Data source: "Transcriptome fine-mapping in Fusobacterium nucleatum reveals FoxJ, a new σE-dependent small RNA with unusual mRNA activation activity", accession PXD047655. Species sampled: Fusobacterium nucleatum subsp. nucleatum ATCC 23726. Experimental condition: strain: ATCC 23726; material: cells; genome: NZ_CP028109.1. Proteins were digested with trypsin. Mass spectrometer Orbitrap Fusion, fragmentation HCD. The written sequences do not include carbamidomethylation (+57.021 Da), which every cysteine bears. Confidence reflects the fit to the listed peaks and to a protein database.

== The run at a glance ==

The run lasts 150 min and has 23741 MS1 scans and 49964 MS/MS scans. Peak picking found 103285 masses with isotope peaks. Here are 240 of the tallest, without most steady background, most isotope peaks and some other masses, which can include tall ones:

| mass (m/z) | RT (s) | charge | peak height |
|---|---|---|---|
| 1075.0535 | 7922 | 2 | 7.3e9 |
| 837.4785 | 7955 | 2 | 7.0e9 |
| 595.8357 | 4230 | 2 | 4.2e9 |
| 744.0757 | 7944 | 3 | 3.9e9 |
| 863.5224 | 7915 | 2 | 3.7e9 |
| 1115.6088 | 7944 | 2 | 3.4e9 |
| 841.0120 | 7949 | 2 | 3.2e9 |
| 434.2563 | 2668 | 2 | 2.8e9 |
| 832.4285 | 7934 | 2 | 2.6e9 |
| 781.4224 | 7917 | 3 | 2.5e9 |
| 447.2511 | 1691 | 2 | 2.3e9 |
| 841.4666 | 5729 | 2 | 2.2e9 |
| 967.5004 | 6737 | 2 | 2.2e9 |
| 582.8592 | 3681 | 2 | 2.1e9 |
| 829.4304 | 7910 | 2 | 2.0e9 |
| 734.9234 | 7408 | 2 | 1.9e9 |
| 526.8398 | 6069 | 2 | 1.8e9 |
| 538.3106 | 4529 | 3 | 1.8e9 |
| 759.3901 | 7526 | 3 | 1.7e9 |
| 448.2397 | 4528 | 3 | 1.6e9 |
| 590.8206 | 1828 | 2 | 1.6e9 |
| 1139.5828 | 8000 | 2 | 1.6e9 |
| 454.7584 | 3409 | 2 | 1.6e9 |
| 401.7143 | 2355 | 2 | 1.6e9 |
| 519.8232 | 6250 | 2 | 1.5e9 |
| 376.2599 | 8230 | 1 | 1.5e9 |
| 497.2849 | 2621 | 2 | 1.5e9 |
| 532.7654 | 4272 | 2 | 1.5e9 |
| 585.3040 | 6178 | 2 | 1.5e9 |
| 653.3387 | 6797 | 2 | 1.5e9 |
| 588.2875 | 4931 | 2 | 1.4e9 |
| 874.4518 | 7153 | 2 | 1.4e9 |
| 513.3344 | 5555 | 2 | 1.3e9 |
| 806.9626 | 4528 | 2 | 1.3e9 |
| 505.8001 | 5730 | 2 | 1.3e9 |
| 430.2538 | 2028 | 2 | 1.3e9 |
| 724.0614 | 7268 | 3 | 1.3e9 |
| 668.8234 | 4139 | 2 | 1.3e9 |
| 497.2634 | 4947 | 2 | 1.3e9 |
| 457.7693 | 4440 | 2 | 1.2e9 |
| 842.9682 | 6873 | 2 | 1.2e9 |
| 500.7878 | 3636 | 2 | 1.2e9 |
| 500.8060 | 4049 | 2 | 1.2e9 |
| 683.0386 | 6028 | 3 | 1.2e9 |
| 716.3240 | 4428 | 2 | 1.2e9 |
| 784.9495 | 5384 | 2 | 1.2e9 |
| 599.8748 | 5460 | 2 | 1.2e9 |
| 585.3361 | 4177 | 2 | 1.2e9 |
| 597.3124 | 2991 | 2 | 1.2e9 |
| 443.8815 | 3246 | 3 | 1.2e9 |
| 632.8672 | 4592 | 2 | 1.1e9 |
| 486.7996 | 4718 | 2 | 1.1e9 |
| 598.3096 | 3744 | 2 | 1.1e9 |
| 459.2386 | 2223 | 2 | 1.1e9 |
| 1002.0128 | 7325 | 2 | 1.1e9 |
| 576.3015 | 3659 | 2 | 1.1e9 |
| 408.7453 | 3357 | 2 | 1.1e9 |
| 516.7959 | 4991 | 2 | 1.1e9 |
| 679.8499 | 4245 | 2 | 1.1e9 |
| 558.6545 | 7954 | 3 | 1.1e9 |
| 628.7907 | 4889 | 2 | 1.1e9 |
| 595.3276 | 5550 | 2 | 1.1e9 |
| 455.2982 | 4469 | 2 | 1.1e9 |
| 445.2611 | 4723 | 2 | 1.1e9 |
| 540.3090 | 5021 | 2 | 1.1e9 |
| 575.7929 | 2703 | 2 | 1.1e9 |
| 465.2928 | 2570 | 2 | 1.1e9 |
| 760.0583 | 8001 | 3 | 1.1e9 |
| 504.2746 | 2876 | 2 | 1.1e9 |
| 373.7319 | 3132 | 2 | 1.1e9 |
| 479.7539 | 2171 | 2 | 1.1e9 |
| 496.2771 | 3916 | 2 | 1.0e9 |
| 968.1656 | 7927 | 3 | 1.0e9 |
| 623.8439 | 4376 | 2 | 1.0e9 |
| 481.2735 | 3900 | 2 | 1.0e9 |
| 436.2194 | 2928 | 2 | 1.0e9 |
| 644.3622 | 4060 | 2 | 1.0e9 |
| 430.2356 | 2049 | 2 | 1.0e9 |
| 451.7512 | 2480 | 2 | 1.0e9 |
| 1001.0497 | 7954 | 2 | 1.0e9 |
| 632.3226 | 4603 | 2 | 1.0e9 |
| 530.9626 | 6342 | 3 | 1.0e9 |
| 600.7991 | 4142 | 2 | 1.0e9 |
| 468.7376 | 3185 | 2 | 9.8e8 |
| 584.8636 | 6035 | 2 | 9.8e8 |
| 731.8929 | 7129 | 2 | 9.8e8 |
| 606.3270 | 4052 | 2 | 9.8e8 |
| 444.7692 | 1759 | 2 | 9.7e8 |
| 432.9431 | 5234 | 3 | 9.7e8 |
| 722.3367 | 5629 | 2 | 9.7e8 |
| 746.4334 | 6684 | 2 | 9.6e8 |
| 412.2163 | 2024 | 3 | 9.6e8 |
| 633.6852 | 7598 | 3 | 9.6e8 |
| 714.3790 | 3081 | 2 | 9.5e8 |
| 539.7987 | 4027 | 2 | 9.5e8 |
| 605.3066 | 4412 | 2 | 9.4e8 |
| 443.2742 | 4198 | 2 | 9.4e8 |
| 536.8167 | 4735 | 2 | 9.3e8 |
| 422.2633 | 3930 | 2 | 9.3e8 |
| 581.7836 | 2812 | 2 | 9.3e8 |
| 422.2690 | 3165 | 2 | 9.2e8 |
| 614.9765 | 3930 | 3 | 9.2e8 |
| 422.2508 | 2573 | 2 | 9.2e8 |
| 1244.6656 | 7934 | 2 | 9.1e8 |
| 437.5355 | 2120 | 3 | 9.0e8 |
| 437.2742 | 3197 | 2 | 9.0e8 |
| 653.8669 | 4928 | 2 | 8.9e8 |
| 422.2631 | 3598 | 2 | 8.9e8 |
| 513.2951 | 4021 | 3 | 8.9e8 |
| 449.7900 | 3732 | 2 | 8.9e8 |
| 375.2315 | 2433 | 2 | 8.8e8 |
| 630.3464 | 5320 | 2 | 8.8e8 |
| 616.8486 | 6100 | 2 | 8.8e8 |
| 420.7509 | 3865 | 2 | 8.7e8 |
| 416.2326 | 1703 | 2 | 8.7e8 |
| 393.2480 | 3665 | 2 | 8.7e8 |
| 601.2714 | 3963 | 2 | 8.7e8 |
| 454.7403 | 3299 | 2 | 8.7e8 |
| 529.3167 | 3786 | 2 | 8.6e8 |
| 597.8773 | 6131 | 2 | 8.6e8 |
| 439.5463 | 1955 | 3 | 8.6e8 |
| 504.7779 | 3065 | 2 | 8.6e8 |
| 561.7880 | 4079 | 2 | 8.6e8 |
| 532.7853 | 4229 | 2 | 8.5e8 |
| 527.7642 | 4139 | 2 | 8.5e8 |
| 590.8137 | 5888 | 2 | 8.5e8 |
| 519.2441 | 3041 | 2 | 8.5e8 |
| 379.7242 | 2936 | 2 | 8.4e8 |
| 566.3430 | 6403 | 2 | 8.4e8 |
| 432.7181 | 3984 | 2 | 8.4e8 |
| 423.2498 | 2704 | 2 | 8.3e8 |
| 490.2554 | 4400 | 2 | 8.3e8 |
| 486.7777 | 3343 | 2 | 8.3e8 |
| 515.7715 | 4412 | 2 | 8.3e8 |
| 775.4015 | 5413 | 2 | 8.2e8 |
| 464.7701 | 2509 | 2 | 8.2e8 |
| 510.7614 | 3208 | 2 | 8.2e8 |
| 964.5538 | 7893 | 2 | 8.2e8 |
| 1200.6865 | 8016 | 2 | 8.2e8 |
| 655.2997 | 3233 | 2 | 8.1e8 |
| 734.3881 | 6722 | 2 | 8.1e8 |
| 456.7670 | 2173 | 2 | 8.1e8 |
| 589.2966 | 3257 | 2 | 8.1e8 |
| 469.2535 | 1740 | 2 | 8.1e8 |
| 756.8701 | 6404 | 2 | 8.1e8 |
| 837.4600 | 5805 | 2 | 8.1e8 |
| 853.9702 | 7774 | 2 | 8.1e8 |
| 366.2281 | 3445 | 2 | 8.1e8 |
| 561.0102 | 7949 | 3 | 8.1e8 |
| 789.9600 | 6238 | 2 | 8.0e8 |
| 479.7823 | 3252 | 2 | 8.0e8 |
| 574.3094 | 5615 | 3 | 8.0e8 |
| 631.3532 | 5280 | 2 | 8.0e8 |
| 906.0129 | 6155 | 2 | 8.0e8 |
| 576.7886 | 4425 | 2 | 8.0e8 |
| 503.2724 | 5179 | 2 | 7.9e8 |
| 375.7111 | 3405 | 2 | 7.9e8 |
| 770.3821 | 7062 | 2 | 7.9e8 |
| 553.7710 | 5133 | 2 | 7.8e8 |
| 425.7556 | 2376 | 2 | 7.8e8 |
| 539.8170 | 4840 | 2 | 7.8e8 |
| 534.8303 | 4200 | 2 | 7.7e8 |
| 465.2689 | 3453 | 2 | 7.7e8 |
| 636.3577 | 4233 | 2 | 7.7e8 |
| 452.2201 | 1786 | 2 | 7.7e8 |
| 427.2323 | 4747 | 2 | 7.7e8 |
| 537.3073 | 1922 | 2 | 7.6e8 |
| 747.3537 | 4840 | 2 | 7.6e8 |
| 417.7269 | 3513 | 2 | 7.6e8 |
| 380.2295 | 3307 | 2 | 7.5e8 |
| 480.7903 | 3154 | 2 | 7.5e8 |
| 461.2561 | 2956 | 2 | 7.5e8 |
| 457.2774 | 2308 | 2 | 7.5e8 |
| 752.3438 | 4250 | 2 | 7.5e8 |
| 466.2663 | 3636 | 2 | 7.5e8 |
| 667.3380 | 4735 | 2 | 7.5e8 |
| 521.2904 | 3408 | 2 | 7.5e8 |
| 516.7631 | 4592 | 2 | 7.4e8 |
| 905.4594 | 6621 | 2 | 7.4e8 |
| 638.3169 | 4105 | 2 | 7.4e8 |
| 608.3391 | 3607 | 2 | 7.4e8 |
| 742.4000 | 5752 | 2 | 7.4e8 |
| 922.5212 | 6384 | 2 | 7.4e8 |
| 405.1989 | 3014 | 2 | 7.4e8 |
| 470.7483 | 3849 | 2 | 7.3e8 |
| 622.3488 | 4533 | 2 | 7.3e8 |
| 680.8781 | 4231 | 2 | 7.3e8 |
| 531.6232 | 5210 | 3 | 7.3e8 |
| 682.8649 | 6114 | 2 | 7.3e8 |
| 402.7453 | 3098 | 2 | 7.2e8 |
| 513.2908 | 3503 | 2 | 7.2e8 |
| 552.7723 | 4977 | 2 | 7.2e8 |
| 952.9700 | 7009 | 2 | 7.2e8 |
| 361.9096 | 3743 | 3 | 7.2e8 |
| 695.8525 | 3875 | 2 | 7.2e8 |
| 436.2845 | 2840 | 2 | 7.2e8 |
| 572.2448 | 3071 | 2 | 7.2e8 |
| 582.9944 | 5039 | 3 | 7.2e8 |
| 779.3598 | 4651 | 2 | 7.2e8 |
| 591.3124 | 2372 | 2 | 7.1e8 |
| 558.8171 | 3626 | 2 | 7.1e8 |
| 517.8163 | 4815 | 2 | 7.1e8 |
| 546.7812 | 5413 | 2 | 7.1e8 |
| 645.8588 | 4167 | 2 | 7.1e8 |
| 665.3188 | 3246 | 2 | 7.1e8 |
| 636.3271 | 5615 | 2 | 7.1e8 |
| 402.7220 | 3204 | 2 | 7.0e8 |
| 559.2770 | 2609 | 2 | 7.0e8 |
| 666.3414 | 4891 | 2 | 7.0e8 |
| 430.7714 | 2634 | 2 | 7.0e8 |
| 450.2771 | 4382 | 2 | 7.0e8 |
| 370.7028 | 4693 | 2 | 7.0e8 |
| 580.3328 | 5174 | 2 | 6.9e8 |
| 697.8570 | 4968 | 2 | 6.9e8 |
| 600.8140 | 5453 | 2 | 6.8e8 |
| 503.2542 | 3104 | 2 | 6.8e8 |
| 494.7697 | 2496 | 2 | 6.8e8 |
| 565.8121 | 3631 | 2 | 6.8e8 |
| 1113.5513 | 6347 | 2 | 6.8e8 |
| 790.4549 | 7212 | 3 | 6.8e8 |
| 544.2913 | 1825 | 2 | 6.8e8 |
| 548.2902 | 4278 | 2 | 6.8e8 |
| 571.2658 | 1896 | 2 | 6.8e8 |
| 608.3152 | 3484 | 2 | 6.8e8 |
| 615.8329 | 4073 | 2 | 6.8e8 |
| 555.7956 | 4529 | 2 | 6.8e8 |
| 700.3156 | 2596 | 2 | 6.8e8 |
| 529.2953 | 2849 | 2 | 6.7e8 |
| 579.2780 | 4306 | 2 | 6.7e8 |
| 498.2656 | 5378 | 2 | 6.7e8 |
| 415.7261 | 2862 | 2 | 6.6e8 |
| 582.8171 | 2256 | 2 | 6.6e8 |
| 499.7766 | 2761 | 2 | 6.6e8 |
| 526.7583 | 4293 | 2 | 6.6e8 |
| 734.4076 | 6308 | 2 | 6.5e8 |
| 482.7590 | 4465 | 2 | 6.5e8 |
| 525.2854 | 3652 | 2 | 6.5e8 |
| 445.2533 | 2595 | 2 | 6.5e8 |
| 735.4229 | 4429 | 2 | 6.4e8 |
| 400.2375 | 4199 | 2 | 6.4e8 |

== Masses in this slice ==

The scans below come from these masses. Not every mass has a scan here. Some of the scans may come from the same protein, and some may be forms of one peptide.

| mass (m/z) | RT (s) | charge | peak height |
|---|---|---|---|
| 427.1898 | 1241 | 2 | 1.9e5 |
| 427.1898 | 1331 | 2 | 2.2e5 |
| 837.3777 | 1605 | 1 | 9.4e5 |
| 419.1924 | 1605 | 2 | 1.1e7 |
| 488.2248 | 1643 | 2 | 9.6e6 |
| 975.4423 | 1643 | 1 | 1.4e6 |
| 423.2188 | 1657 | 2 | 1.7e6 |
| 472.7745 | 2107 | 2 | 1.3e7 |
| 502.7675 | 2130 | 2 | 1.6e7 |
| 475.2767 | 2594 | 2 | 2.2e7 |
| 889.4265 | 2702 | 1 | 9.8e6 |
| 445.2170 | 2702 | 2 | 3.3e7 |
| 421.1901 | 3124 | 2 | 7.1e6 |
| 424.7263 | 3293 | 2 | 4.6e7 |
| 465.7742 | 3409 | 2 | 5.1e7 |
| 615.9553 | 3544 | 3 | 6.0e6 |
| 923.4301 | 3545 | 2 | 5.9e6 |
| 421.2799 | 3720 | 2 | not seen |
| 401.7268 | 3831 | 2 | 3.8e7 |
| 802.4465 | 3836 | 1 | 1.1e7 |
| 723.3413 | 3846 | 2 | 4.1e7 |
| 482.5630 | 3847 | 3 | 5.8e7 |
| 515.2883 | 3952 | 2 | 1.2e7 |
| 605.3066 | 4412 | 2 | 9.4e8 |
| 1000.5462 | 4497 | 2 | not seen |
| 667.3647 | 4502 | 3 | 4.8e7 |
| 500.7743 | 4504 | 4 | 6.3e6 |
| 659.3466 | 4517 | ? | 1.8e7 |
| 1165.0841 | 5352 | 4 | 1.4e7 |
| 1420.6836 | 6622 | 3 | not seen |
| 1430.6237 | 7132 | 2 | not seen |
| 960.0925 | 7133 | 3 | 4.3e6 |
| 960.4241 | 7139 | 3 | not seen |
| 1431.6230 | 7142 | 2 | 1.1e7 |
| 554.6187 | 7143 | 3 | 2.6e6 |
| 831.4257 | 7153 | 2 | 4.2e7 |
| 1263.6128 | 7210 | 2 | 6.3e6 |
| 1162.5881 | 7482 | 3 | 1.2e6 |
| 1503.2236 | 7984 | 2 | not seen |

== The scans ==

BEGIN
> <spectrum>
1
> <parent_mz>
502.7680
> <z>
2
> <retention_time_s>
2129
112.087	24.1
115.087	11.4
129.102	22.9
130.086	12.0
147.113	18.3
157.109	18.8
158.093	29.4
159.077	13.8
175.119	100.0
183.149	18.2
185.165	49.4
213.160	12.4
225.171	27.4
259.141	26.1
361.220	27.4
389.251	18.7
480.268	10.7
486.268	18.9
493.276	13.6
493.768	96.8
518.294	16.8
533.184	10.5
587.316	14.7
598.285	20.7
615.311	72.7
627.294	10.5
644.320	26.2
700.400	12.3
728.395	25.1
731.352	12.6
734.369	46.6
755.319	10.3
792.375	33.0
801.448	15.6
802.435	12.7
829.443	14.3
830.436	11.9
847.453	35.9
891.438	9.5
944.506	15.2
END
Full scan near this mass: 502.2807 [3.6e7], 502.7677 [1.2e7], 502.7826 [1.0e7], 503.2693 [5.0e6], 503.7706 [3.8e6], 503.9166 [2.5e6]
Annotated peaks: 112.087 imm. R-NH3; 157.109 y1-H2O+; 158.093 y1-NH3+; 175.119 y1+; 361.220 y3+; 493.768 prec-H2O++; 627.294 b5-NH3+; 644.320 b5+; 731.352 b6+
Plausible peptides:
#1 RMLQDSVR (prob. 90%)
Likely interfering peptide: RISEEITR, charge 2, m/z 502.28; its peaks: 389.251 y3+; 486.268 b4+; 518.294 y4+; 615.311 b5+; 728.395 b6+; 734.369 y6+; 829.443 b7+; 847.453 y7+

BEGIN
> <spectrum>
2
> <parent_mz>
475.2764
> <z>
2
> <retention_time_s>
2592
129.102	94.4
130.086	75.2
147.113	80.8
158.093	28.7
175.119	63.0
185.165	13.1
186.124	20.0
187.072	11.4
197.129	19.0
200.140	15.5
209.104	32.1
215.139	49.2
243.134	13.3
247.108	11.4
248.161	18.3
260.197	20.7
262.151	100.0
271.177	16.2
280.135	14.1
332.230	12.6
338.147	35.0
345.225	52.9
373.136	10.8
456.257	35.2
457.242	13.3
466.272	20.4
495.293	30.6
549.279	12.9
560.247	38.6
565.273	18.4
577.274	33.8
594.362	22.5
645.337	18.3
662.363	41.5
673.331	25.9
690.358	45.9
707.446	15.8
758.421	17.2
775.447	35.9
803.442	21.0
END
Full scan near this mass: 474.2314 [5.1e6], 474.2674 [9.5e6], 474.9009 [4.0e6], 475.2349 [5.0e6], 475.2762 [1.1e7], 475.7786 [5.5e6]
Annotated peaks: 129.102 y1-H2O+; 130.086 y1-NH3+; 147.113 y1+; 260.197 y2+; 280.135 b4-H2O++; 466.272 prec-H2O++; 549.279 a4+; 560.247 b4-NH3+; 577.274 b4+; 662.363 a5+; 673.331 b5-NH3+; 690.358 b5+; 775.447 a6+; 803.442 b6+
Plausible peptides:
#1 QYRELLK (prob. 95%)

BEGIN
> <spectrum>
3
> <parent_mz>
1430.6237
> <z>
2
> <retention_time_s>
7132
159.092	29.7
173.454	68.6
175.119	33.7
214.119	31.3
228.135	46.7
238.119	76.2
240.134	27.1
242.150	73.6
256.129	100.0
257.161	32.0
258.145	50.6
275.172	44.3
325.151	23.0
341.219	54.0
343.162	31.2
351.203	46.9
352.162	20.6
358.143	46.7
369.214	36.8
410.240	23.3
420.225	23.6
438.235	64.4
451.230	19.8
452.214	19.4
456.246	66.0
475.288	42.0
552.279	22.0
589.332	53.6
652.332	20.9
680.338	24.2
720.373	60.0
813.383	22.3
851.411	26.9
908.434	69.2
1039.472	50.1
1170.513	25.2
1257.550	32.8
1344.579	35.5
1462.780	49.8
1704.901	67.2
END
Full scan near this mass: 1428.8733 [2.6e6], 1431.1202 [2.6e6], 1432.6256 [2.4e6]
Annotated peaks: 214.119 b2+; 238.119 internal PGT-H2O; 256.129 internal PGT; 257.161 y2-H2O+; 258.145 y2-NH3+; 275.172 y2+; 358.143 internal PME; 369.214 internal PGTL; 451.230 b5-H2O+; 452.214 b5-NH3+; 456.246 internal PGTLS; 475.288 y4+; 589.332 y5+; 652.332 b7-NH3+; 720.373 y6+; 851.411 y7+; 908.434 y8+; 1039.472 y9+; 1170.513 y10+; 1257.550 y11+; 1344.579 y12+
Plausible peptides:
#1 VNPGTLSPMEMNNMSSMMGMMNSIQK (prob. 90%)

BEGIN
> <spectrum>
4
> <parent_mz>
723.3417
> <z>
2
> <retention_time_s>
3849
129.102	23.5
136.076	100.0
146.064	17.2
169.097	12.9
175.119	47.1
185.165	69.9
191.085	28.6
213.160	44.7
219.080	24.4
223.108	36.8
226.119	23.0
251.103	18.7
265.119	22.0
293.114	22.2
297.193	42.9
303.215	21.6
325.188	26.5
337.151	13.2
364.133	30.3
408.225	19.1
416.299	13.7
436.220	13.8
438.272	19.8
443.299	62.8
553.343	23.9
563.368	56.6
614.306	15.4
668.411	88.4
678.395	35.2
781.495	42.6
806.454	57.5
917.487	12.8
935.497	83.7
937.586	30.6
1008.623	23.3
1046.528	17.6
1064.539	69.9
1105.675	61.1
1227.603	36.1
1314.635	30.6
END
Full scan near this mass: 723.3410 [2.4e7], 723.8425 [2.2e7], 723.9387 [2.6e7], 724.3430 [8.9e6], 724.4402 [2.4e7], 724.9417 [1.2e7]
Annotated peaks: 136.076 imm. Y; 175.119 y1+; 191.085 a2+; 219.080 b2+; 223.108 internal SY-CO; 251.103 internal SY; 265.119 internal YE-CO; 293.114 internal YE; 303.215 y2+; 364.133 b3-H2O+; 416.299 y3+; 563.368 y4+; 614.306 y9++; 678.395 y5+; 806.454 y6+; 917.487 y7-H2O+; 935.497 y7+; 1046.528 y8-H2O+; 1064.539 y8+; 1227.603 y9+; 1314.635 y10+
Plausible peptides:
#1 MSYEEQDFIKR (prob. 99%)
Likely interfering peptide: VIEPAGVLPQPAKK, charge 2, m/z 723.94; its peaks: 213.160 b2+; 443.299 y4+; 668.411 y6+; 781.495 y7+; 937.586 y9+; 1008.623 y10+; 1105.675 y11+

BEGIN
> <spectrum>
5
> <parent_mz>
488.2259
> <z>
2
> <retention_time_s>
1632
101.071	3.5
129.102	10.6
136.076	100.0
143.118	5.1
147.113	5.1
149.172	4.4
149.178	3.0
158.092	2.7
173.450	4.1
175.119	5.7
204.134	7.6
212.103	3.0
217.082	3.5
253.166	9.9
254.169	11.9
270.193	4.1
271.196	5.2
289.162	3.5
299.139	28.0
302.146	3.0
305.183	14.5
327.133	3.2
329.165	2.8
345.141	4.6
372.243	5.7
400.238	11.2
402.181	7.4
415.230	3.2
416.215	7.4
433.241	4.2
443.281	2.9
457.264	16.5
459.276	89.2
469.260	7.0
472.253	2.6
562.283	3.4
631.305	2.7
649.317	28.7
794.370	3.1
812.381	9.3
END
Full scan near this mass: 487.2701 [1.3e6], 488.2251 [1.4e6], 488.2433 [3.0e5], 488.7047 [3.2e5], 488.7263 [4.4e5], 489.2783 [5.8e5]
Annotated peaks: 101.071 imm. Q; 129.102 y1-H2O+; 136.076 imm. Y; 147.113 y1+; 204.134 y2+; 217.082 internal SE; 299.139 a2+; 305.183 y3+; 327.133 b2+; 345.141 internal SEQ; 415.230 y4-H2O+; 416.215 y4-NH3+; 433.241 y4+; 562.283 y5+; 631.305 y6-H2O+; 649.317 y6+; 794.370 y7-H2O+; 812.381 y7+
Plausible peptides:
#1 YYSEQTGK (prob. 99%)

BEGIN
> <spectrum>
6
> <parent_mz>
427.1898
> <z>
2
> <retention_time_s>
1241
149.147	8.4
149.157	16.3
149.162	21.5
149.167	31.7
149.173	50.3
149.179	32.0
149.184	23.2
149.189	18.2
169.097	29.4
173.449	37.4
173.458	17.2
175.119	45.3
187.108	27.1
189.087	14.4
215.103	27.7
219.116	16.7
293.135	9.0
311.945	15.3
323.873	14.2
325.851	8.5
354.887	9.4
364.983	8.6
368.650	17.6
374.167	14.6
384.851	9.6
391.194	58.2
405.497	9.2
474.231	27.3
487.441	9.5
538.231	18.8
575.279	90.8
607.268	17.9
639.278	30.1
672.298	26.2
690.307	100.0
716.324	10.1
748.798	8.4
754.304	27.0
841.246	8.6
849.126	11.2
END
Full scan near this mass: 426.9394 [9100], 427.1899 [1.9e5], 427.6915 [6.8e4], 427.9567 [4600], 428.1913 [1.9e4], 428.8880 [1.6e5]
Annotated peaks: 175.119 y1+; 187.108 a2+; 215.103 b2+; 368.650 y6-H2O++; 374.167 y3-NH3+; 391.194 y3+; 474.231 y4-CH4SO+; 538.231 y4+; 575.279 y5-CH4SO+; 639.278 y5+; 690.307 y6-CH4SO+; 754.304 y6+
Plausible peptides:
#1 VDTM[+15.9949]SER (prob. 99%)

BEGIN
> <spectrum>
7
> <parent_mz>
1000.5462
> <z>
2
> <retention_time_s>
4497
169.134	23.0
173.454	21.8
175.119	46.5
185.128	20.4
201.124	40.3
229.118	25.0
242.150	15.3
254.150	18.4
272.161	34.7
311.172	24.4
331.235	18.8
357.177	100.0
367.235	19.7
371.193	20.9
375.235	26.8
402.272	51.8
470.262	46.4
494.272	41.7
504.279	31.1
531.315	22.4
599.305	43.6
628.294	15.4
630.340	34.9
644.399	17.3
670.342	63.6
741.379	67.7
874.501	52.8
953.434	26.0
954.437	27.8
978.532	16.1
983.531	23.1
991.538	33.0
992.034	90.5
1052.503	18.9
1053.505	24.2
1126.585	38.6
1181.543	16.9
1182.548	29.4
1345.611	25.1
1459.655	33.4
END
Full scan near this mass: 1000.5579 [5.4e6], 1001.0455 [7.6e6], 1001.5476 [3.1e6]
Annotated peaks: 175.119 y1+; 185.128 b2+; 254.150 b3-H2O+; 272.161 b3+; 357.177 internal LNE; 367.235 b4-H2O+; 375.235 y3+; 470.262 internal ILNE; 504.279 y4+; 630.340 y10++; 874.501 y7+; 991.538 prec-H2O++; 992.034 prec-NH3++; 1126.585 b10+
Plausible peptides:
#1 ALSILNENRDKLEEVTR (prob. 90%)
Likely interfering peptide: EVDPVNYEVTENDGVYR, charge 2, m/z 999.46; its peaks: 229.118 b2+; 494.272 y4+; 953.434 y8+; 1052.503 y9+; 1181.543 y10+

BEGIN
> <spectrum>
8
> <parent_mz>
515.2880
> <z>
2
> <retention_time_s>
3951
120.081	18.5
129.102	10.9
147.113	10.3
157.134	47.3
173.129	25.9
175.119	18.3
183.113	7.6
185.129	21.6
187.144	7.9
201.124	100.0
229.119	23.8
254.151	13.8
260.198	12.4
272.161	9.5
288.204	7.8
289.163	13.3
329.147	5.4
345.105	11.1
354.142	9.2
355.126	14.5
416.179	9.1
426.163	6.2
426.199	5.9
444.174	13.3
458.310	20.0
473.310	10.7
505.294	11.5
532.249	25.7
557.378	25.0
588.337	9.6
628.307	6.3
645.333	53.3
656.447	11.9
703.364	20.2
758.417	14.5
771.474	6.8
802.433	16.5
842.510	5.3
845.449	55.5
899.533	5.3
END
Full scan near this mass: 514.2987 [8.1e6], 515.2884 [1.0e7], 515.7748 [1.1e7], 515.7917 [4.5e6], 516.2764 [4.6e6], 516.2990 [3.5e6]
Relative to scan 7, the neutral mass is about 970.52 Da lighter. Shared peaks include scan 7's b2+, b3+ and y1+.
Annotated peaks: 157.134 a2+; 175.119 y1+; 185.129 b2+; 254.151 b3-H2O+; 272.161 b3+; 289.163 y2+; 532.249 y4+; 628.307 y5-NH3+; 645.333 y5+; 758.417 y6+; 845.449 y7+
Plausible peptides:
#1 ALSILNENR (prob. 99%)

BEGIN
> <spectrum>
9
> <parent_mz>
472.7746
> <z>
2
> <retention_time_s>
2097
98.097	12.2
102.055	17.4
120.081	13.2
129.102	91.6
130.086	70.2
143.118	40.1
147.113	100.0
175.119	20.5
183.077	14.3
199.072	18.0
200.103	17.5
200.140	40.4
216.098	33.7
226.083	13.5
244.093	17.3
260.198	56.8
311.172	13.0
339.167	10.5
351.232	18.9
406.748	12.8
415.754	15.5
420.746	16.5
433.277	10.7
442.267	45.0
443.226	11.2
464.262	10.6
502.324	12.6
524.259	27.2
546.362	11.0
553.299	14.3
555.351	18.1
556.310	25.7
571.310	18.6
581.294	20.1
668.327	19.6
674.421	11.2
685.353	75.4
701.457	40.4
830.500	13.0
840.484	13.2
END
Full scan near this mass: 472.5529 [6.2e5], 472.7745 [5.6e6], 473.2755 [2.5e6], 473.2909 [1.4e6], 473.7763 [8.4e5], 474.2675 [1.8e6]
Annotated peaks: 102.055 imm. E; 129.102 y1-H2O+; 130.086 y1-NH3+; 147.113 y1+; 260.198 y2+; 311.172 b3-H2O+; 464.262 prec-NH3++; 553.299 b5-H2O+; 571.310 b5+; 668.327 b6-NH3+; 685.353 b6+
Plausible peptides:
#1 KEAEINIK (prob. 40%)
#2 KANIEELK (prob. 10%)
#3 NEKEIAIK (prob. 10%)
#4 KALEENLK (prob. 10%)

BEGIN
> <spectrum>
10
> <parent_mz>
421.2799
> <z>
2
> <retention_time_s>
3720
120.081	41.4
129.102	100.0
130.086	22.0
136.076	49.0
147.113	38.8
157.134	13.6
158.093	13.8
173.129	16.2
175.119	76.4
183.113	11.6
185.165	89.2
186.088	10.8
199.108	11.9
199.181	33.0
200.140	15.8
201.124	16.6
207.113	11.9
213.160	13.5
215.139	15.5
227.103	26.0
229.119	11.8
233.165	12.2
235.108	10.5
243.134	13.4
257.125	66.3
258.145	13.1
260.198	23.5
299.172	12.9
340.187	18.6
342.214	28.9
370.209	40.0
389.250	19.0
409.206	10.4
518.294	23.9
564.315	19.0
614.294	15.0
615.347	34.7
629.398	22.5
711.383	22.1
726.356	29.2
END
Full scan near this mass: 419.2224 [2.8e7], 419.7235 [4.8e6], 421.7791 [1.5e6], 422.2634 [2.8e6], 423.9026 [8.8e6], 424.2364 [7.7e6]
Annotated peaks: -
Plausible peptides: unknown

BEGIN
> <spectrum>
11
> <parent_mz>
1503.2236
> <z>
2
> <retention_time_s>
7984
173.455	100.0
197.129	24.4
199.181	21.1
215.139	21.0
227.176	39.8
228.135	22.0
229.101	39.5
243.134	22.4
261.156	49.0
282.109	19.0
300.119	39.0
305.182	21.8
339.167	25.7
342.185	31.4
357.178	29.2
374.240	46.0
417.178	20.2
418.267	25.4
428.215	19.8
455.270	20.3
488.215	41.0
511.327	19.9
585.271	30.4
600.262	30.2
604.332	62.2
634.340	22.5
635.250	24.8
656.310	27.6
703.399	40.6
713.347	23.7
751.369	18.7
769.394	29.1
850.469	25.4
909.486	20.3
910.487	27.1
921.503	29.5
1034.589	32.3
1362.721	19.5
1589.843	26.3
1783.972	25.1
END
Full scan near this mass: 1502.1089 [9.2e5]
Annotated peaks: 305.182 y3+; 418.267 y4+; 634.340 y6+; 910.487 y8+
Plausible peptides:
#1 QFSDTASNSQYAGVYNFLTYITDIASK with an M+1 precursor (prob. 55%)

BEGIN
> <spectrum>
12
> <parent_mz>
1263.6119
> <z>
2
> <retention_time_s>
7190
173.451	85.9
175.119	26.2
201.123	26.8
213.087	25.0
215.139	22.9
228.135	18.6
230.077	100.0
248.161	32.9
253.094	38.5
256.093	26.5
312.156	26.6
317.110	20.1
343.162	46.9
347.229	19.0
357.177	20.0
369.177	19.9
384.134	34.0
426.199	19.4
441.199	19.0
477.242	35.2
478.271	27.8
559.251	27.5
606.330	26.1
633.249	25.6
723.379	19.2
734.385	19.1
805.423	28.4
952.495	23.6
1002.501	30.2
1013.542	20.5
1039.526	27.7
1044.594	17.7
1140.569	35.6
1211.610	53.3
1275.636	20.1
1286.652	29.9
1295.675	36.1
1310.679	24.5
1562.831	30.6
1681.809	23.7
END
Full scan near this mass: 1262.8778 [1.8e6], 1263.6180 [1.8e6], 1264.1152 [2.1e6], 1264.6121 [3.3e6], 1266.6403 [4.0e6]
Annotated peaks: 201.123 internal VT; 215.139 internal IT; 228.135 internal NI; 230.077 b2+; 248.161 y2+; 317.110 internal SND; 343.162 b3+; 347.229 y3+; 357.177 internal DIQ; 426.199 b4-H2O+; 478.271 y4+; 606.330 y5+; 734.385 y6+; 805.423 y7+; 952.495 y8+; 1039.526 y9+; 1140.569 y10+; 1211.610 y11+; 1310.679 y12+
Plausible peptides:
#1 DNITSGASNDIQVATSFAQQMVTK (prob. 99%)

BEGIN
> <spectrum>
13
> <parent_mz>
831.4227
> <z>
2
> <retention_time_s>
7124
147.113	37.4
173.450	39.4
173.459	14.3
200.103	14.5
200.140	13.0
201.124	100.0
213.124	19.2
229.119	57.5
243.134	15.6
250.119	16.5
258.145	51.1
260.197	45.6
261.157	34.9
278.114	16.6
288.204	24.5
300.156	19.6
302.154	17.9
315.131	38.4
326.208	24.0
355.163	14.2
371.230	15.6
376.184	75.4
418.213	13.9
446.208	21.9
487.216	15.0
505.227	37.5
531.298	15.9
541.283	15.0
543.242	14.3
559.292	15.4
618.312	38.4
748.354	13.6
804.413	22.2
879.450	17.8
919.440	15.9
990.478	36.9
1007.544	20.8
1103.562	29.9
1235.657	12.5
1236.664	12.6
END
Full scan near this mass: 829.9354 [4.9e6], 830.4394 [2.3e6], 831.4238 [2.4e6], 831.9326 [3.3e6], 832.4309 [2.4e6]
Annotated peaks: 147.113 y1+; 243.134 internal LE; 258.145 b3+; 261.157 y3+; 300.156 internal IAD; 302.154 internal GLM; 376.184 y4+; 418.213 a5+; 446.208 b5+; 487.216 y5-H2O+; 505.227 y5+; 531.298 a6+; 541.283 b6-H2O+; 559.292 b6+; 618.312 y6+; 804.413 y8+; 919.440 y9+; 990.478 y10+; 1103.562 y11+
Plausible peptides:
#1 SGLMGLIADSVLEN[+0.9840]GGK (prob. 98%)

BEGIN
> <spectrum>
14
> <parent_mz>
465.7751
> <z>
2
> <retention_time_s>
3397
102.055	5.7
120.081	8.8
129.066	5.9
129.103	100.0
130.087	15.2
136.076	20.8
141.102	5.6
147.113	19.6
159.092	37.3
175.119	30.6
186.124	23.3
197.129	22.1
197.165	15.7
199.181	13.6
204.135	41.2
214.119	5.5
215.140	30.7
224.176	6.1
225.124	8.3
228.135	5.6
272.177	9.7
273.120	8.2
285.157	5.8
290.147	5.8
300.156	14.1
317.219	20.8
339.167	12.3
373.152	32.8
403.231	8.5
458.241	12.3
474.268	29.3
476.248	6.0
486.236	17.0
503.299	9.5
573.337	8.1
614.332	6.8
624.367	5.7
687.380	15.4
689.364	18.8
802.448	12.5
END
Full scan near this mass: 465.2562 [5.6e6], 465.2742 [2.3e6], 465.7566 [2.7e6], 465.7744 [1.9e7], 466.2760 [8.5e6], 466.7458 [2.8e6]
Annotated peaks: 102.055 imm. E; 129.103 y1-H2O+; 130.087 y1-NH3+; 147.113 y1+; 159.092 imm. W; 186.124 y2-H2O+; 204.135 y2+; 224.176 b2-H2O+; 300.156 internal LGE; 317.219 y3+; 373.152 internal GEW; 486.236 internal LGEW; 503.299 y4+; 614.332 b5+; 689.364 y6+; 802.448 y7+
Plausible peptides:
#1 KLGEWIGK (prob. 99%)
Likely interfering peptide: EINVAIDR, charge 2, m/z 465.26; its peaks: 175.119 y1+; 290.147 y2+; 403.231 y3+; 474.268 y4+; 573.337 y5+; 687.380 y6+

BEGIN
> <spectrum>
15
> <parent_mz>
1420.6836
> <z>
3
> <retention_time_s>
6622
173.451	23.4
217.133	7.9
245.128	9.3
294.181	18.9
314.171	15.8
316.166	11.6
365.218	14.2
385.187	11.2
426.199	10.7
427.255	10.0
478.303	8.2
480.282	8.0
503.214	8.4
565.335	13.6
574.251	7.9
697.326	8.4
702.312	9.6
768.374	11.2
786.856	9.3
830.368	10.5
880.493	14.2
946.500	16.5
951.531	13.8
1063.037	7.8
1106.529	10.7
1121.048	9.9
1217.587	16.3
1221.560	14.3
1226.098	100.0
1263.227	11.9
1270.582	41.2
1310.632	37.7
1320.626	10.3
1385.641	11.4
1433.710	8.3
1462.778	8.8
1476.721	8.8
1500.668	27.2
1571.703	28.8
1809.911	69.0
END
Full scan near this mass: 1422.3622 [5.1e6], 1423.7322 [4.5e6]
Annotated peaks: -
Plausible peptides: unassigned

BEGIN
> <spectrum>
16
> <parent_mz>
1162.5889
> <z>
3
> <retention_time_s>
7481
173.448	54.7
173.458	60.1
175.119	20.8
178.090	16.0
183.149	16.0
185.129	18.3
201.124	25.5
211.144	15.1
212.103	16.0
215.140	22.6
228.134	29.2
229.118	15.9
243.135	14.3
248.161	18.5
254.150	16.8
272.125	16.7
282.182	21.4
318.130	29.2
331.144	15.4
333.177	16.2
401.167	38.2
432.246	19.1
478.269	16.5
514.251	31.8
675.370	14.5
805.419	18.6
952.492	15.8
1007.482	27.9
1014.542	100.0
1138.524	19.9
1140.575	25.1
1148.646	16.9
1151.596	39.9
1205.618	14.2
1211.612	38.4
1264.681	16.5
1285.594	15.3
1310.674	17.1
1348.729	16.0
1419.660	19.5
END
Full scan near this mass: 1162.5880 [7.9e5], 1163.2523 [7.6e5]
Annotated peaks: 248.161 y2+; 272.125 b3+; 401.167 b4+; 478.269 y4+; 514.251 b5+; 805.419 y7+; 952.492 y8+; 1140.575 y10+; 1211.612 y11+; 1310.674 y12+
Plausible peptides:
#1 AAEEIIFGKDNITSGASNDIQVATSFAQQMVTK with an M+1 precursor (prob. 80%)

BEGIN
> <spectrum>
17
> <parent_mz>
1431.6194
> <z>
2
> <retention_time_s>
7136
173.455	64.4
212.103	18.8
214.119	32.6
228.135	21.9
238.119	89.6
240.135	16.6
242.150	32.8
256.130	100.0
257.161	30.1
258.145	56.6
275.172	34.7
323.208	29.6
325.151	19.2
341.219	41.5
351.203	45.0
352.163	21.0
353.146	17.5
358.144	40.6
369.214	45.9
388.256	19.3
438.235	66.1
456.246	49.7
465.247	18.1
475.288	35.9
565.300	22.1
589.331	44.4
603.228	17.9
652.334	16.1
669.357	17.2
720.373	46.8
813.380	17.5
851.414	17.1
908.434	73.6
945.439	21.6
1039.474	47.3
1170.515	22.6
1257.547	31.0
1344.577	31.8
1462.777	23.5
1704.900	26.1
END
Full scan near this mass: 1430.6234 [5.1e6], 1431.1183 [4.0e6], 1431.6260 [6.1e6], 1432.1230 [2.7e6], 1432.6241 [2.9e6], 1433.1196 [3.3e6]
Annotated peaks: 214.119 b2+; 242.150 internal GAL; 257.161 y2-H2O+; 258.145 y2-NH3+; 275.172 y2+; 369.214 internal ALSP; 388.256 y3+; 475.288 y4+; 589.331 y5+; 720.373 y6+; 851.414 y7+; 908.434 y8+; 1039.474 y9+; 1170.515 y10+; 1257.547 y11+; 1344.577 y12+
Plausible peptides:
#1 VNPGALSPM[+15.9949]EM[+15.9949]NNMSSMMGMMNSIQK (prob. 35%)
#2 VNPGALSPMEM[+15.9949]NNM[+15.9949]SSMMGMMNSIQK (prob. 30%)
#3 VNPGALSPM[+15.9949]EMNNM[+15.9949]SSMMGMMNSIQK (prob. 25%)

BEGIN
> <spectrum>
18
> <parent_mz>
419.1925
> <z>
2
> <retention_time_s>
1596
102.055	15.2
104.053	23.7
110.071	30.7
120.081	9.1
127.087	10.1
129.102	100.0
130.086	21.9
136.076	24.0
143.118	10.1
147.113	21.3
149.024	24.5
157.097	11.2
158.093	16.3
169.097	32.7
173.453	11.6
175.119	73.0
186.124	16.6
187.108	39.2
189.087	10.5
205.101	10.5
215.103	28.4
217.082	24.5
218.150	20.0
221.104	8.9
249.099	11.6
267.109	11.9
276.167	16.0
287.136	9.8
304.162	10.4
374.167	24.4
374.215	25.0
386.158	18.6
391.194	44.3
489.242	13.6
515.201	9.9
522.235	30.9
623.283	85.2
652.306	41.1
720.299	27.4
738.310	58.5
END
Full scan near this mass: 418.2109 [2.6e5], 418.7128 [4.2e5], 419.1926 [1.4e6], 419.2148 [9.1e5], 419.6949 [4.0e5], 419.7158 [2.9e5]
Compared with scan 6, this peptide measures about 15.99 Da lighter. The peaks in common include that scan's b2+, y1+ and y3+. Shifted by that mass: scan 6's y4+ to 522.235, y5+ to 623.283, y6+ to 738.310.
Annotated peaks: 102.055 imm. E; 104.053 imm. M; 158.093 y1-NH3+; 175.119 y1+; 187.108 a2+; 189.087 internal DT-CO; 215.103 b2+; 217.082 internal DT; 287.136 y2-NH3+; 304.162 y2+; 374.167 y3-NH3+; 391.194 y3+; 522.235 y4+; 623.283 y5+; 720.299 y6-H2O+; 738.310 y6+
Plausible peptides:
#1 VDTMSER (prob. 99%)

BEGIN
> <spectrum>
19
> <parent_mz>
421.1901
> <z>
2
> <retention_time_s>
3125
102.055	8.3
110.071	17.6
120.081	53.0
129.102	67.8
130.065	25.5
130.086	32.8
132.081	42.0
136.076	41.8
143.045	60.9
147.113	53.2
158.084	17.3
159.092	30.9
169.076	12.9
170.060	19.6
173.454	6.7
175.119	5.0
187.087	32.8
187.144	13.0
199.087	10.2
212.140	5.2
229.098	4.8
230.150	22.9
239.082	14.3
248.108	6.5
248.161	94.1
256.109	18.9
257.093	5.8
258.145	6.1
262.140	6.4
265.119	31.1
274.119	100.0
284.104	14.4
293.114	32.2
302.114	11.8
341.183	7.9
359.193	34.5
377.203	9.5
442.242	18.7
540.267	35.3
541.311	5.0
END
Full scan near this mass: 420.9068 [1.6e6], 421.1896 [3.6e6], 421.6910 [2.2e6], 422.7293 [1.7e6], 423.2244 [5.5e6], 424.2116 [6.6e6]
Annotated peaks: -
Plausible peptides: not identified

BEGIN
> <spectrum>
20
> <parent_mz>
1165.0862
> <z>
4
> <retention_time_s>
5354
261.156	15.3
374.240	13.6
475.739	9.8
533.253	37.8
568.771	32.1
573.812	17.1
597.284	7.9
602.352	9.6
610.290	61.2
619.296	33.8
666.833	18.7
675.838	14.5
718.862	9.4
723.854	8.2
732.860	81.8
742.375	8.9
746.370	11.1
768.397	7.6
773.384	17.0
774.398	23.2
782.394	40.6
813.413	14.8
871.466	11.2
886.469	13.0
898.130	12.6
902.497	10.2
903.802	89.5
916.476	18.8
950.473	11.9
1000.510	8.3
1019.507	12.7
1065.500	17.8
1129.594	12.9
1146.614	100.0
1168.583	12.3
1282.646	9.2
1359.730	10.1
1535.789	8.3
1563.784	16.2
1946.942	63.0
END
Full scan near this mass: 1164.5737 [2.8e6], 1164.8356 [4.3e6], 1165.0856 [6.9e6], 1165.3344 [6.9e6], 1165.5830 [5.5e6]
Annotated peaks: -
Plausible peptides: unknown

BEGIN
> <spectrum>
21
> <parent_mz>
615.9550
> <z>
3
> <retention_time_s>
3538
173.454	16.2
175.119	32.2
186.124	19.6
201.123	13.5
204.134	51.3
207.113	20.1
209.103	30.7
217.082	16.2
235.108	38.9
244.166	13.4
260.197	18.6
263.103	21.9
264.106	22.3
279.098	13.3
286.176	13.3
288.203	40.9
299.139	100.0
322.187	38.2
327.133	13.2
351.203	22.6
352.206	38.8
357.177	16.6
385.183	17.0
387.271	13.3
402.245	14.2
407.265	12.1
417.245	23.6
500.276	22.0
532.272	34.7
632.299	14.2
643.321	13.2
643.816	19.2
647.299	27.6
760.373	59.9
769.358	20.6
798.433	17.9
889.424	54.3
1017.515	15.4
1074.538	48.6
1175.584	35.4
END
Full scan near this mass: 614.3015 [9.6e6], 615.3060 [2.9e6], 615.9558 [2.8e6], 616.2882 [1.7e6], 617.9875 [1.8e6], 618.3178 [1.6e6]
Relative to scan 5, this peptide measures about 870.41 Da heavier. Shared peaks include scan 5's b2+. Moved by the same mass: scan 5's y1+ to 1017.515 (y8+ here), y2+ to 1074.538 (y9+ here), y3+ to 1175.584 (y10+ here).
Annotated peaks: 175.119 y1+; 186.124 internal GK; 217.082 internal SE; 288.203 y2+; 299.139 a2+; 327.133 b2+; 417.245 y3+; 532.272 y4+; 643.321 y11-H2O++; 643.816 y11-NH3++; 647.299 y5+; 760.373 y6+; 889.424 y7+; 1017.515 y8+; 1074.538 y9+; 1175.584 y10+
Plausible peptides:
#1 YYSEQTGKEIDDEIR (prob. 99%)

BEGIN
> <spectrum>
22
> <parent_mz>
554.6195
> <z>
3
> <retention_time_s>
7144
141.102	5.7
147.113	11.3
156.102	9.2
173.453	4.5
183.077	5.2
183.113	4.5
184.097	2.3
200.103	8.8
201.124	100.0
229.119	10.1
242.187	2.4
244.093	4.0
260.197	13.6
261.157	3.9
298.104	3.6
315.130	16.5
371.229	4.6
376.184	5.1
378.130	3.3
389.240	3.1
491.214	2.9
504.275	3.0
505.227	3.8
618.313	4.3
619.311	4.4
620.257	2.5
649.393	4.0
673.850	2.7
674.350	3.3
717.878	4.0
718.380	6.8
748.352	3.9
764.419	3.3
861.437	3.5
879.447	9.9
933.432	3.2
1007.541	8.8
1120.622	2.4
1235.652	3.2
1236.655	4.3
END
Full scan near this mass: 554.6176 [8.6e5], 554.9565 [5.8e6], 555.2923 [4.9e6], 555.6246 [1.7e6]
Same neutral mass as scan 13, at another charge and at about the same time. Recurring here: that scan's y1+, y3+, y4+, y5+ and y6+.
Annotated peaks: 147.113 y1+; 261.157 y3+; 376.184 y4+; 505.227 y5+; 618.313 y6+
Plausible peptides:
#1 SGLMGLIADSVLEN[+0.9840]GGK (prob. 85%)

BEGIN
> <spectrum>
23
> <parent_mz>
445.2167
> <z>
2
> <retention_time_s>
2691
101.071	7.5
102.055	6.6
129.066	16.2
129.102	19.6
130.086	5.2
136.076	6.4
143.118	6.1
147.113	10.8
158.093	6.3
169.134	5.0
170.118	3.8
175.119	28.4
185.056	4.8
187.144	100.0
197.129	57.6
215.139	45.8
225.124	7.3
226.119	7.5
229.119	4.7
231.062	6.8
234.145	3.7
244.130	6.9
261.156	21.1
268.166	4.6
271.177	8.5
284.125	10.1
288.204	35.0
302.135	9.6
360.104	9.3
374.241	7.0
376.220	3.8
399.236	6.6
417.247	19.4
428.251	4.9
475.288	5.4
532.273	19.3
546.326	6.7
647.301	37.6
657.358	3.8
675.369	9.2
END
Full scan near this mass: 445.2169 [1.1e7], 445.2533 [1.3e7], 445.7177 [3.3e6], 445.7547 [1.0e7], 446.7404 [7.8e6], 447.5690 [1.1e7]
Relative to scan 21, this peptide measures about 956.42 Da lighter. Recurring here: scan 21's y1+, y2+, y3+, y4+ and y5+.
Annotated peaks: 102.055 a1+; 158.093 y1-NH3+; 175.119 y1+; 215.139 a2+; 225.124 b2-H2O+; 271.177 y2-NH3+; 288.204 y2+; 360.104 internal DDE; 399.236 y3-H2O+; 417.247 y3+; 532.273 y4+; 647.301 y5+
Plausible peptides:
#1 EIDDEIR (prob. 99%)

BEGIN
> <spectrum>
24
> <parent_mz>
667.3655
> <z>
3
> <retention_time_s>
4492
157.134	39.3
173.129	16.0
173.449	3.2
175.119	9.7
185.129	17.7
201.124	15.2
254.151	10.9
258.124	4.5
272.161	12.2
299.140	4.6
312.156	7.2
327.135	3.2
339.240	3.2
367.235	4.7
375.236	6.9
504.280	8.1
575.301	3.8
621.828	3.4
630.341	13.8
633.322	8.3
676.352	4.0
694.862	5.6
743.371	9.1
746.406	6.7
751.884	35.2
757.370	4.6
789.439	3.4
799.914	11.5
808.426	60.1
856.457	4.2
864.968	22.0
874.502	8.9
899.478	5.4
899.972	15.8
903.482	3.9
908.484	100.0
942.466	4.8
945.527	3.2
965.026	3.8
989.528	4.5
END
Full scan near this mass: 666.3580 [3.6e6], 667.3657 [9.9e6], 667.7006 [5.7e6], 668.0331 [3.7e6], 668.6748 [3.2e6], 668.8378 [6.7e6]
The same neutral mass as scan 7, at another charge and at about the same time. The peaks in common include scan 7's b2+, b3+, y1+, y3+, y4+, y7+ and y10++.
Annotated peaks: 157.134 a2+; 173.129 internal LS-CO; 175.119 y1+; 185.129 b2+; 201.124 internal LS; 254.151 b3-H2O+; 272.161 b3+; 367.235 b4-H2O+; 375.236 y3+; 504.280 y4+; 621.828 y10-NH3++; 630.341 y10++; 633.322 y5+; 694.862 y11++; 743.371 y12-NH3++; 746.406 y6+; 751.884 y12++; 799.914 y13-NH3++; 808.426 y13++; 856.457 y14-NH3++; 864.968 y14++; 874.502 y7+; 899.478 y15-H2O++; 899.972 y15-NH3++; 908.484 y15++; 965.026 y16++; 989.528 y8+
Plausible peptides:
#1 ALSILNENRDKLEEVTR (prob. 99%)

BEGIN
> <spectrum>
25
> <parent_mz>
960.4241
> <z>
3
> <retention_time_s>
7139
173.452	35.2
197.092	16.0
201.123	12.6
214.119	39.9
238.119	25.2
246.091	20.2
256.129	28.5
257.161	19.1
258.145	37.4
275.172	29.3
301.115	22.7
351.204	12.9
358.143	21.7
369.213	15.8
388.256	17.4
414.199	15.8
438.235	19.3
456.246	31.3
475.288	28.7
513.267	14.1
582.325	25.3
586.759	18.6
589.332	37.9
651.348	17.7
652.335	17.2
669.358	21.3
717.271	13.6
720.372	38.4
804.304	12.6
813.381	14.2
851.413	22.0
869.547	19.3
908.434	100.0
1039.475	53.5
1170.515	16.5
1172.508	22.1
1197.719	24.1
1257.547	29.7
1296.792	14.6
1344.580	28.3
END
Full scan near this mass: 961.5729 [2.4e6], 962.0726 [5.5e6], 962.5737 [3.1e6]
Annotated peaks: 197.092 b2-NH3+; 201.123 internal LS; 214.119 b2+; 238.119 internal PGT-H2O; 246.091 internal MN; 256.129 internal PGT; 257.161 y2-H2O+; 258.145 y2-NH3+; 275.172 y2+; 358.143 internal PME; 369.213 internal PGTL; 388.256 y3+; 456.246 internal PGTLS; 475.288 y4+; 582.325 b6+; 589.332 y5+; 651.348 b7-H2O+; 652.335 b7-NH3+; 669.358 b7+; 717.271 internal PMEMNN; 720.372 y6+; 851.413 y7+; 908.434 y8+; 1039.475 y9+; 1170.515 y10+; 1257.547 y11+; 1344.580 y12+
Plausible peptides:
#1 VNPGTLSPMEMNNM[+15.9949]SSMMGMMNSIQK with an M+3 precursor (prob. 35%)
#2 VNPGTLSPMEM[+15.9949]NNMSSMMGMMNSIQK with an M+3 precursor (prob. 30%)
#3 VNPGTLSPM[+15.9949]EMNNMSSMMGMMNSIQK with an M+3 precursor (prob. 25%)

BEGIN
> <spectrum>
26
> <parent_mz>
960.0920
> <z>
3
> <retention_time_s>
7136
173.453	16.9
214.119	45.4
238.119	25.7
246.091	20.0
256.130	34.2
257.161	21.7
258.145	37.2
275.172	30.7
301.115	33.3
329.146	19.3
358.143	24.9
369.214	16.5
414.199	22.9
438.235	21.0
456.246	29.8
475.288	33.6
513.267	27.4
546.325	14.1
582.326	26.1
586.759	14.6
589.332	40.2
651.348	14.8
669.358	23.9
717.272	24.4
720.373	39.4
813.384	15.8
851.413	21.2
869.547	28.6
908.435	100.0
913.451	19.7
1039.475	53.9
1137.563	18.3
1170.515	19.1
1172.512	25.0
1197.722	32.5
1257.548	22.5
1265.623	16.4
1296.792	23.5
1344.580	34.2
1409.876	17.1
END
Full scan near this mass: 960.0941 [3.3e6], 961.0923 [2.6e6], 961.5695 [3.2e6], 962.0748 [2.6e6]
Annotated peaks: 214.119 b2+; 238.119 internal PGT-H2O; 246.091 internal MN; 256.130 internal PGT; 257.161 y2-H2O+; 258.145 y2-NH3+; 275.172 y2+; 369.214 internal PGTL; 456.246 internal PGTLS; 475.288 y4+; 582.326 b6+; 589.332 y5+; 651.348 b7-H2O+; 669.358 b7+; 720.373 y6+; 851.413 y7+; 908.435 y8+; 913.451 b9+; 1039.475 y9+; 1170.515 y10+; 1257.548 y11+; 1344.580 y12+
Plausible peptides:
#1 VNPGTLSPM[+15.9949]EMNNMSSMMGMMNSIQK with an M+2 precursor (prob. 40%)
#2 VNPGTLSPMEMNNM[+15.9949]SSMMGMMNSIQK with an M+2 precursor (prob. 25%)
#3 VNPGTLSPMEM[+15.9949]NNMSSMMGMMNSIQK with an M+2 precursor (prob. 20%)

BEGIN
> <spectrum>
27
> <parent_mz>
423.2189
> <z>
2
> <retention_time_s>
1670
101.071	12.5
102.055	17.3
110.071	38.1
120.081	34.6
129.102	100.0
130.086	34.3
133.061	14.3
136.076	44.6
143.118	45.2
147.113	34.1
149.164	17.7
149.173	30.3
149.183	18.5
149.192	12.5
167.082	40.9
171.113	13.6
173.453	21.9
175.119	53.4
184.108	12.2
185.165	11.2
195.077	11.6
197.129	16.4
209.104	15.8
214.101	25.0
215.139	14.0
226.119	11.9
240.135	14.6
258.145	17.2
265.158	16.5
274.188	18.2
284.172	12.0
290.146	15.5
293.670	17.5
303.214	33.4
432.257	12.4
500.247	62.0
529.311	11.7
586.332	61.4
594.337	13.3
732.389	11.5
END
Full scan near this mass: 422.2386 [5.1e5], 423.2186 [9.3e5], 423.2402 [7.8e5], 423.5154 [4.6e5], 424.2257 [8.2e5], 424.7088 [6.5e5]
Annotated peaks: 101.071 a1+; 102.055 imm. E; 175.119 y1+; 265.158 y4++; 293.670 y5++; 303.214 y2+; 432.257 y3+; 529.311 y4+; 586.332 y5+
Plausible peptides:
#1 QMGPEKR (prob. 98%)

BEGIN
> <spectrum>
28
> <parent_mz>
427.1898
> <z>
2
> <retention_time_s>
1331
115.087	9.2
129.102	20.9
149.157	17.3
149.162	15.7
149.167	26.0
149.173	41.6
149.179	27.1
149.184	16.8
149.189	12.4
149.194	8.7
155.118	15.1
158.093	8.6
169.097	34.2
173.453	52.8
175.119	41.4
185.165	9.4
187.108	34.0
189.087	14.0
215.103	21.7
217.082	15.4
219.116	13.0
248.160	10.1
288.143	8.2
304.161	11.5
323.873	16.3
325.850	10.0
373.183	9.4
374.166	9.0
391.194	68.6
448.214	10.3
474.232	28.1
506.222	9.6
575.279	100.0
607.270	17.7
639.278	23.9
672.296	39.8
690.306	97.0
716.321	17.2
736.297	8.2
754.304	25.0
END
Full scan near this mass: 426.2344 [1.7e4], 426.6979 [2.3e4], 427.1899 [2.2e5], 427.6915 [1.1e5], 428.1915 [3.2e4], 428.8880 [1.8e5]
Same precursor as scan 6, but 2 min later. The peaks in common include that scan's b2+, y1+, y3+, y5+ and y6+.
Annotated peaks: 158.093 y1-NH3+; 175.119 y1+; 187.108 a2+; 215.103 b2+; 304.161 y2+; 373.183 y3-H2O+; 374.166 y3-NH3+; 391.194 y3+; 474.232 y4-CH4SO+; 575.279 y5-CH4SO+; 639.278 y5+; 690.306 y6-CH4SO+; 736.297 y6-H2O+; 754.304 y6+
Plausible peptides:
#1 VDTM[+15.9949]SER (prob. 99%)

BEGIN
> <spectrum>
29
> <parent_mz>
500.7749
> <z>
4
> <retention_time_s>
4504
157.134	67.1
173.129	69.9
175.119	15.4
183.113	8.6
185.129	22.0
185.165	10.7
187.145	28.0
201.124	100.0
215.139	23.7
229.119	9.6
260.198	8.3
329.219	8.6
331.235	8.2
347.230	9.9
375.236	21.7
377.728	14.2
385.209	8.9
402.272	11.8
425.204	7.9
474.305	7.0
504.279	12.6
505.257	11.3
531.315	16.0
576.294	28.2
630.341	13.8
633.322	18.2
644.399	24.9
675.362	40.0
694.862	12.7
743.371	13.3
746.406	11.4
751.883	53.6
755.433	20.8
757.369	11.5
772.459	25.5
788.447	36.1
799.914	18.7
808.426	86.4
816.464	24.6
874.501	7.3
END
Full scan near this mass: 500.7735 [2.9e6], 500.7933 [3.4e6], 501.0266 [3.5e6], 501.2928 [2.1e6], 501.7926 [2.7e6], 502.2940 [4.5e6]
Same neutral mass as scan 24, at another charge and at about the same time. Shared peaks include that scan's y4+, y5+, y6+, y7+, y10++, y11++, y12++ and y13++.
Annotated peaks: 157.134 a2+; 175.119 y1+; 185.129 b2+; 375.236 y3+; 504.279 y4+; 630.341 y10++; 633.322 y5+; 694.862 y11++; 743.371 y12-NH3++; 746.406 y6+; 751.883 y12++; 799.914 y13-NH3++; 808.426 y13++; 874.501 y7+
Plausible peptides:
#1 ALSILNENRDKLEEVTR (prob. 99%)
Likely interfering peptide: DIQLEAAIK, charge 2, m/z 500.79; its peaks: 229.119 b2+; 260.198 y2+; 331.235 y3+; 402.272 y4+; 531.315 y5+; 644.399 y6+; 772.459 y7+

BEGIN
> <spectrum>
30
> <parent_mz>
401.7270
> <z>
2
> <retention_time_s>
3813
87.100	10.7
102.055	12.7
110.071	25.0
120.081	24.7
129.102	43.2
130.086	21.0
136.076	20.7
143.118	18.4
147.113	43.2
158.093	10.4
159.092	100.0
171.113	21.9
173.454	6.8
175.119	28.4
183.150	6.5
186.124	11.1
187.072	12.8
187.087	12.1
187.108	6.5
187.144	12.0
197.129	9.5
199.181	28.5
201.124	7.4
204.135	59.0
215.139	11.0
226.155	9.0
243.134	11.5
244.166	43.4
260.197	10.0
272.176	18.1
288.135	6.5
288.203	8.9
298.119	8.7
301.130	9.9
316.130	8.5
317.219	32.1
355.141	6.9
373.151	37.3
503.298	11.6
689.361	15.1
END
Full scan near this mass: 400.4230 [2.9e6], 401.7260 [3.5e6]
Compared with scan 14, the neutral mass is about 128.10 Da lighter. Recurring here: that scan's y1+, y2+, y3+, y4+ and y6+.
Annotated peaks: 102.055 imm. E; 129.102 y1-H2O+; 130.086 y1-NH3+; 143.118 a2+; 147.113 y1+; 159.092 imm. W; 171.113 b2+; 186.124 y2-H2O+; 187.072 internal GE; 187.108 y2-NH3+; 204.135 y2+; 288.135 internal EW-CO; 298.119 internal EW-H2O; 316.130 internal EW; 317.219 y3+; 355.141 internal GEW-H2O; 373.151 internal GEW; 503.298 y4+; 689.361 y6+
Plausible peptides:
#1 LGEWIGK (prob. 99%)

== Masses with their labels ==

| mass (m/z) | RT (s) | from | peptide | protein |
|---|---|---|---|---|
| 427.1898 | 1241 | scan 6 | VDTM[+15.9949]SER | Cytokinin riboside 5'-monophosphate phosphoribohydrolase (D5RFT6) |
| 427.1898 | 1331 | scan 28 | VDTM[+15.9949]SER | Cytokinin riboside 5'-monophosphate phosphoribohydrolase (D5RFT6) |
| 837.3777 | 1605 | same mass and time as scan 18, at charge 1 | VDTMSER | Cytokinin riboside 5'-monophosphate phosphoribohydrolase (D5RFT6) |
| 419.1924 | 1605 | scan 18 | VDTMSER | Cytokinin riboside 5'-monophosphate phosphoribohydrolase (D5RFT6) |
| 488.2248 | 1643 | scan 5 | YYSEQTGK | hflB |
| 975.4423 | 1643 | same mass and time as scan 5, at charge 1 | YYSEQTGK | hflB |
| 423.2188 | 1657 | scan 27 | QMGPEKR | hflB |
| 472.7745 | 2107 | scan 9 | KEAEINIK (only a guess) | - |
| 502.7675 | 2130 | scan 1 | RMLQDSVR | Uncharacterized protein (D5RDG1) |
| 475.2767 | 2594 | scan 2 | QYRELLK | Uncharacterized protein (D5RDG1) |
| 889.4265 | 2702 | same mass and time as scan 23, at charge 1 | EIDDEIR | hflB |
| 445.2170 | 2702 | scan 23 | EIDDEIR | hflB |
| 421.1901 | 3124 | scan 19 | no label | - |
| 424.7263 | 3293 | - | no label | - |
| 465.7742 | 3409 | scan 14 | KLGEWIGK | Cytokinin riboside 5'-monophosphate phosphoribohydrolase (D5RFT6) |
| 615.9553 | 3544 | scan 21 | YYSEQTGKEIDDEIR | hflB |
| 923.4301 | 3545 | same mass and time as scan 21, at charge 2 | YYSEQTGKEIDDEIR | hflB |
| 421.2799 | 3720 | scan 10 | no label | - |
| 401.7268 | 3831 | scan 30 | LGEWIGK | Cytokinin riboside 5'-monophosphate phosphoribohydrolase (D5RFT6) |
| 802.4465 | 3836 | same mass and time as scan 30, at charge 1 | LGEWIGK | Cytokinin riboside 5'-monophosphate phosphoribohydrolase (D5RFT6) |
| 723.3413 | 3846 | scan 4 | MSYEEQDFIKR | Uncharacterized protein (D5RDG1) |
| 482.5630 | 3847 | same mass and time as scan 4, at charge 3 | MSYEEQDFIKR | Uncharacterized protein (D5RDG1) |
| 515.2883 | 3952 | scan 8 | ALSILNENR | hflB |
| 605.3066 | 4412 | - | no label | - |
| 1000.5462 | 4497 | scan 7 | ALSILNENRDKLEEVTR | hflB |
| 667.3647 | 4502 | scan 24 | ALSILNENRDKLEEVTR | hflB |
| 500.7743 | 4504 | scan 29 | ALSILNENRDKLEEVTR | hflB |
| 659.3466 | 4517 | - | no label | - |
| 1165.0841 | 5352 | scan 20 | no label | - |
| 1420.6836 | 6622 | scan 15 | no label | - |
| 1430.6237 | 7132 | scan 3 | VNPGTLSPMEMNNMSSMMGMMNSIQK | Uncharacterized protein (D5RDG1) |
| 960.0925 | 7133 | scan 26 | VNPGTLSPM[+15.9949]EMNNMSSMMGMMNSIQK with an M+2 precursor (site uncertain) | Uncharacterized protein (D5RDG1) |
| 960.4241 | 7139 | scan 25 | VNPGTLSPMEMNNM[+15.9949]SSMMGMMNSIQK with an M+3 precursor (site uncertain) | Uncharacterized protein (D5RDG1) |
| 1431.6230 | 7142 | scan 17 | VNPGALSPM[+15.9949]EM[+15.9949]NNMSSMMGMMNSIQK (site uncertain) | a variant or close relative of Uncharacterized protein (D5RDG1) |
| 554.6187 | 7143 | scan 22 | SGLMGLIADSVLEN[+0.9840]GGK | Cytokinin riboside 5'-monophosphate phosphoribohydrolase (D5RFT6) |
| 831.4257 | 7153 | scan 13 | SGLMGLIADSVLEN[+0.9840]GGK | Cytokinin riboside 5'-monophosphate phosphoribohydrolase (D5RFT6) |
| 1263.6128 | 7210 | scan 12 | DNITSGASNDIQVATSFAQQMVTK | hflB |
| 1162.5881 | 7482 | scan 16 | AAEEIIFGKDNITSGASNDIQVATSFAQQMVTK with an M+1 precursor (uncertain) | hflB, if the peptide is right |
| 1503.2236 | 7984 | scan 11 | QFSDTASNSQYAGVYNFLTYITDIASK with an M+1 precursor (uncertain) | Uncharacterized protein (D5RDG1), if the peptide is right |

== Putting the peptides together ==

- Scans 1, 2, 3, 4, 17, 25 and 26: 5 peptides of Uncharacterized protein (HMPREF0397_1246, D5RDG1) or of its close relatives. Scan 11 may belong here too.
- Scans 5, 7, 8, 12, 21, 23, 24, 27 and 29: 7 peptides of ATP-dependent zinc metalloprotease FtsH (hflB, D5RDE4). These scans cover residues 513-519, 603-626, 651-665 and 675-691 of its 713 residues. Scan 16 may belong here too.
- Scans 6, 13, 14, 18, 22, 28 and 30: 4 peptides of Cytokinin riboside 5'-monophosphate phosphoribohydrolase (HMPREF0397_2071, D5RFT6). These scans cover residues 26-33, 45-61 and 86-92 of its 192 residues.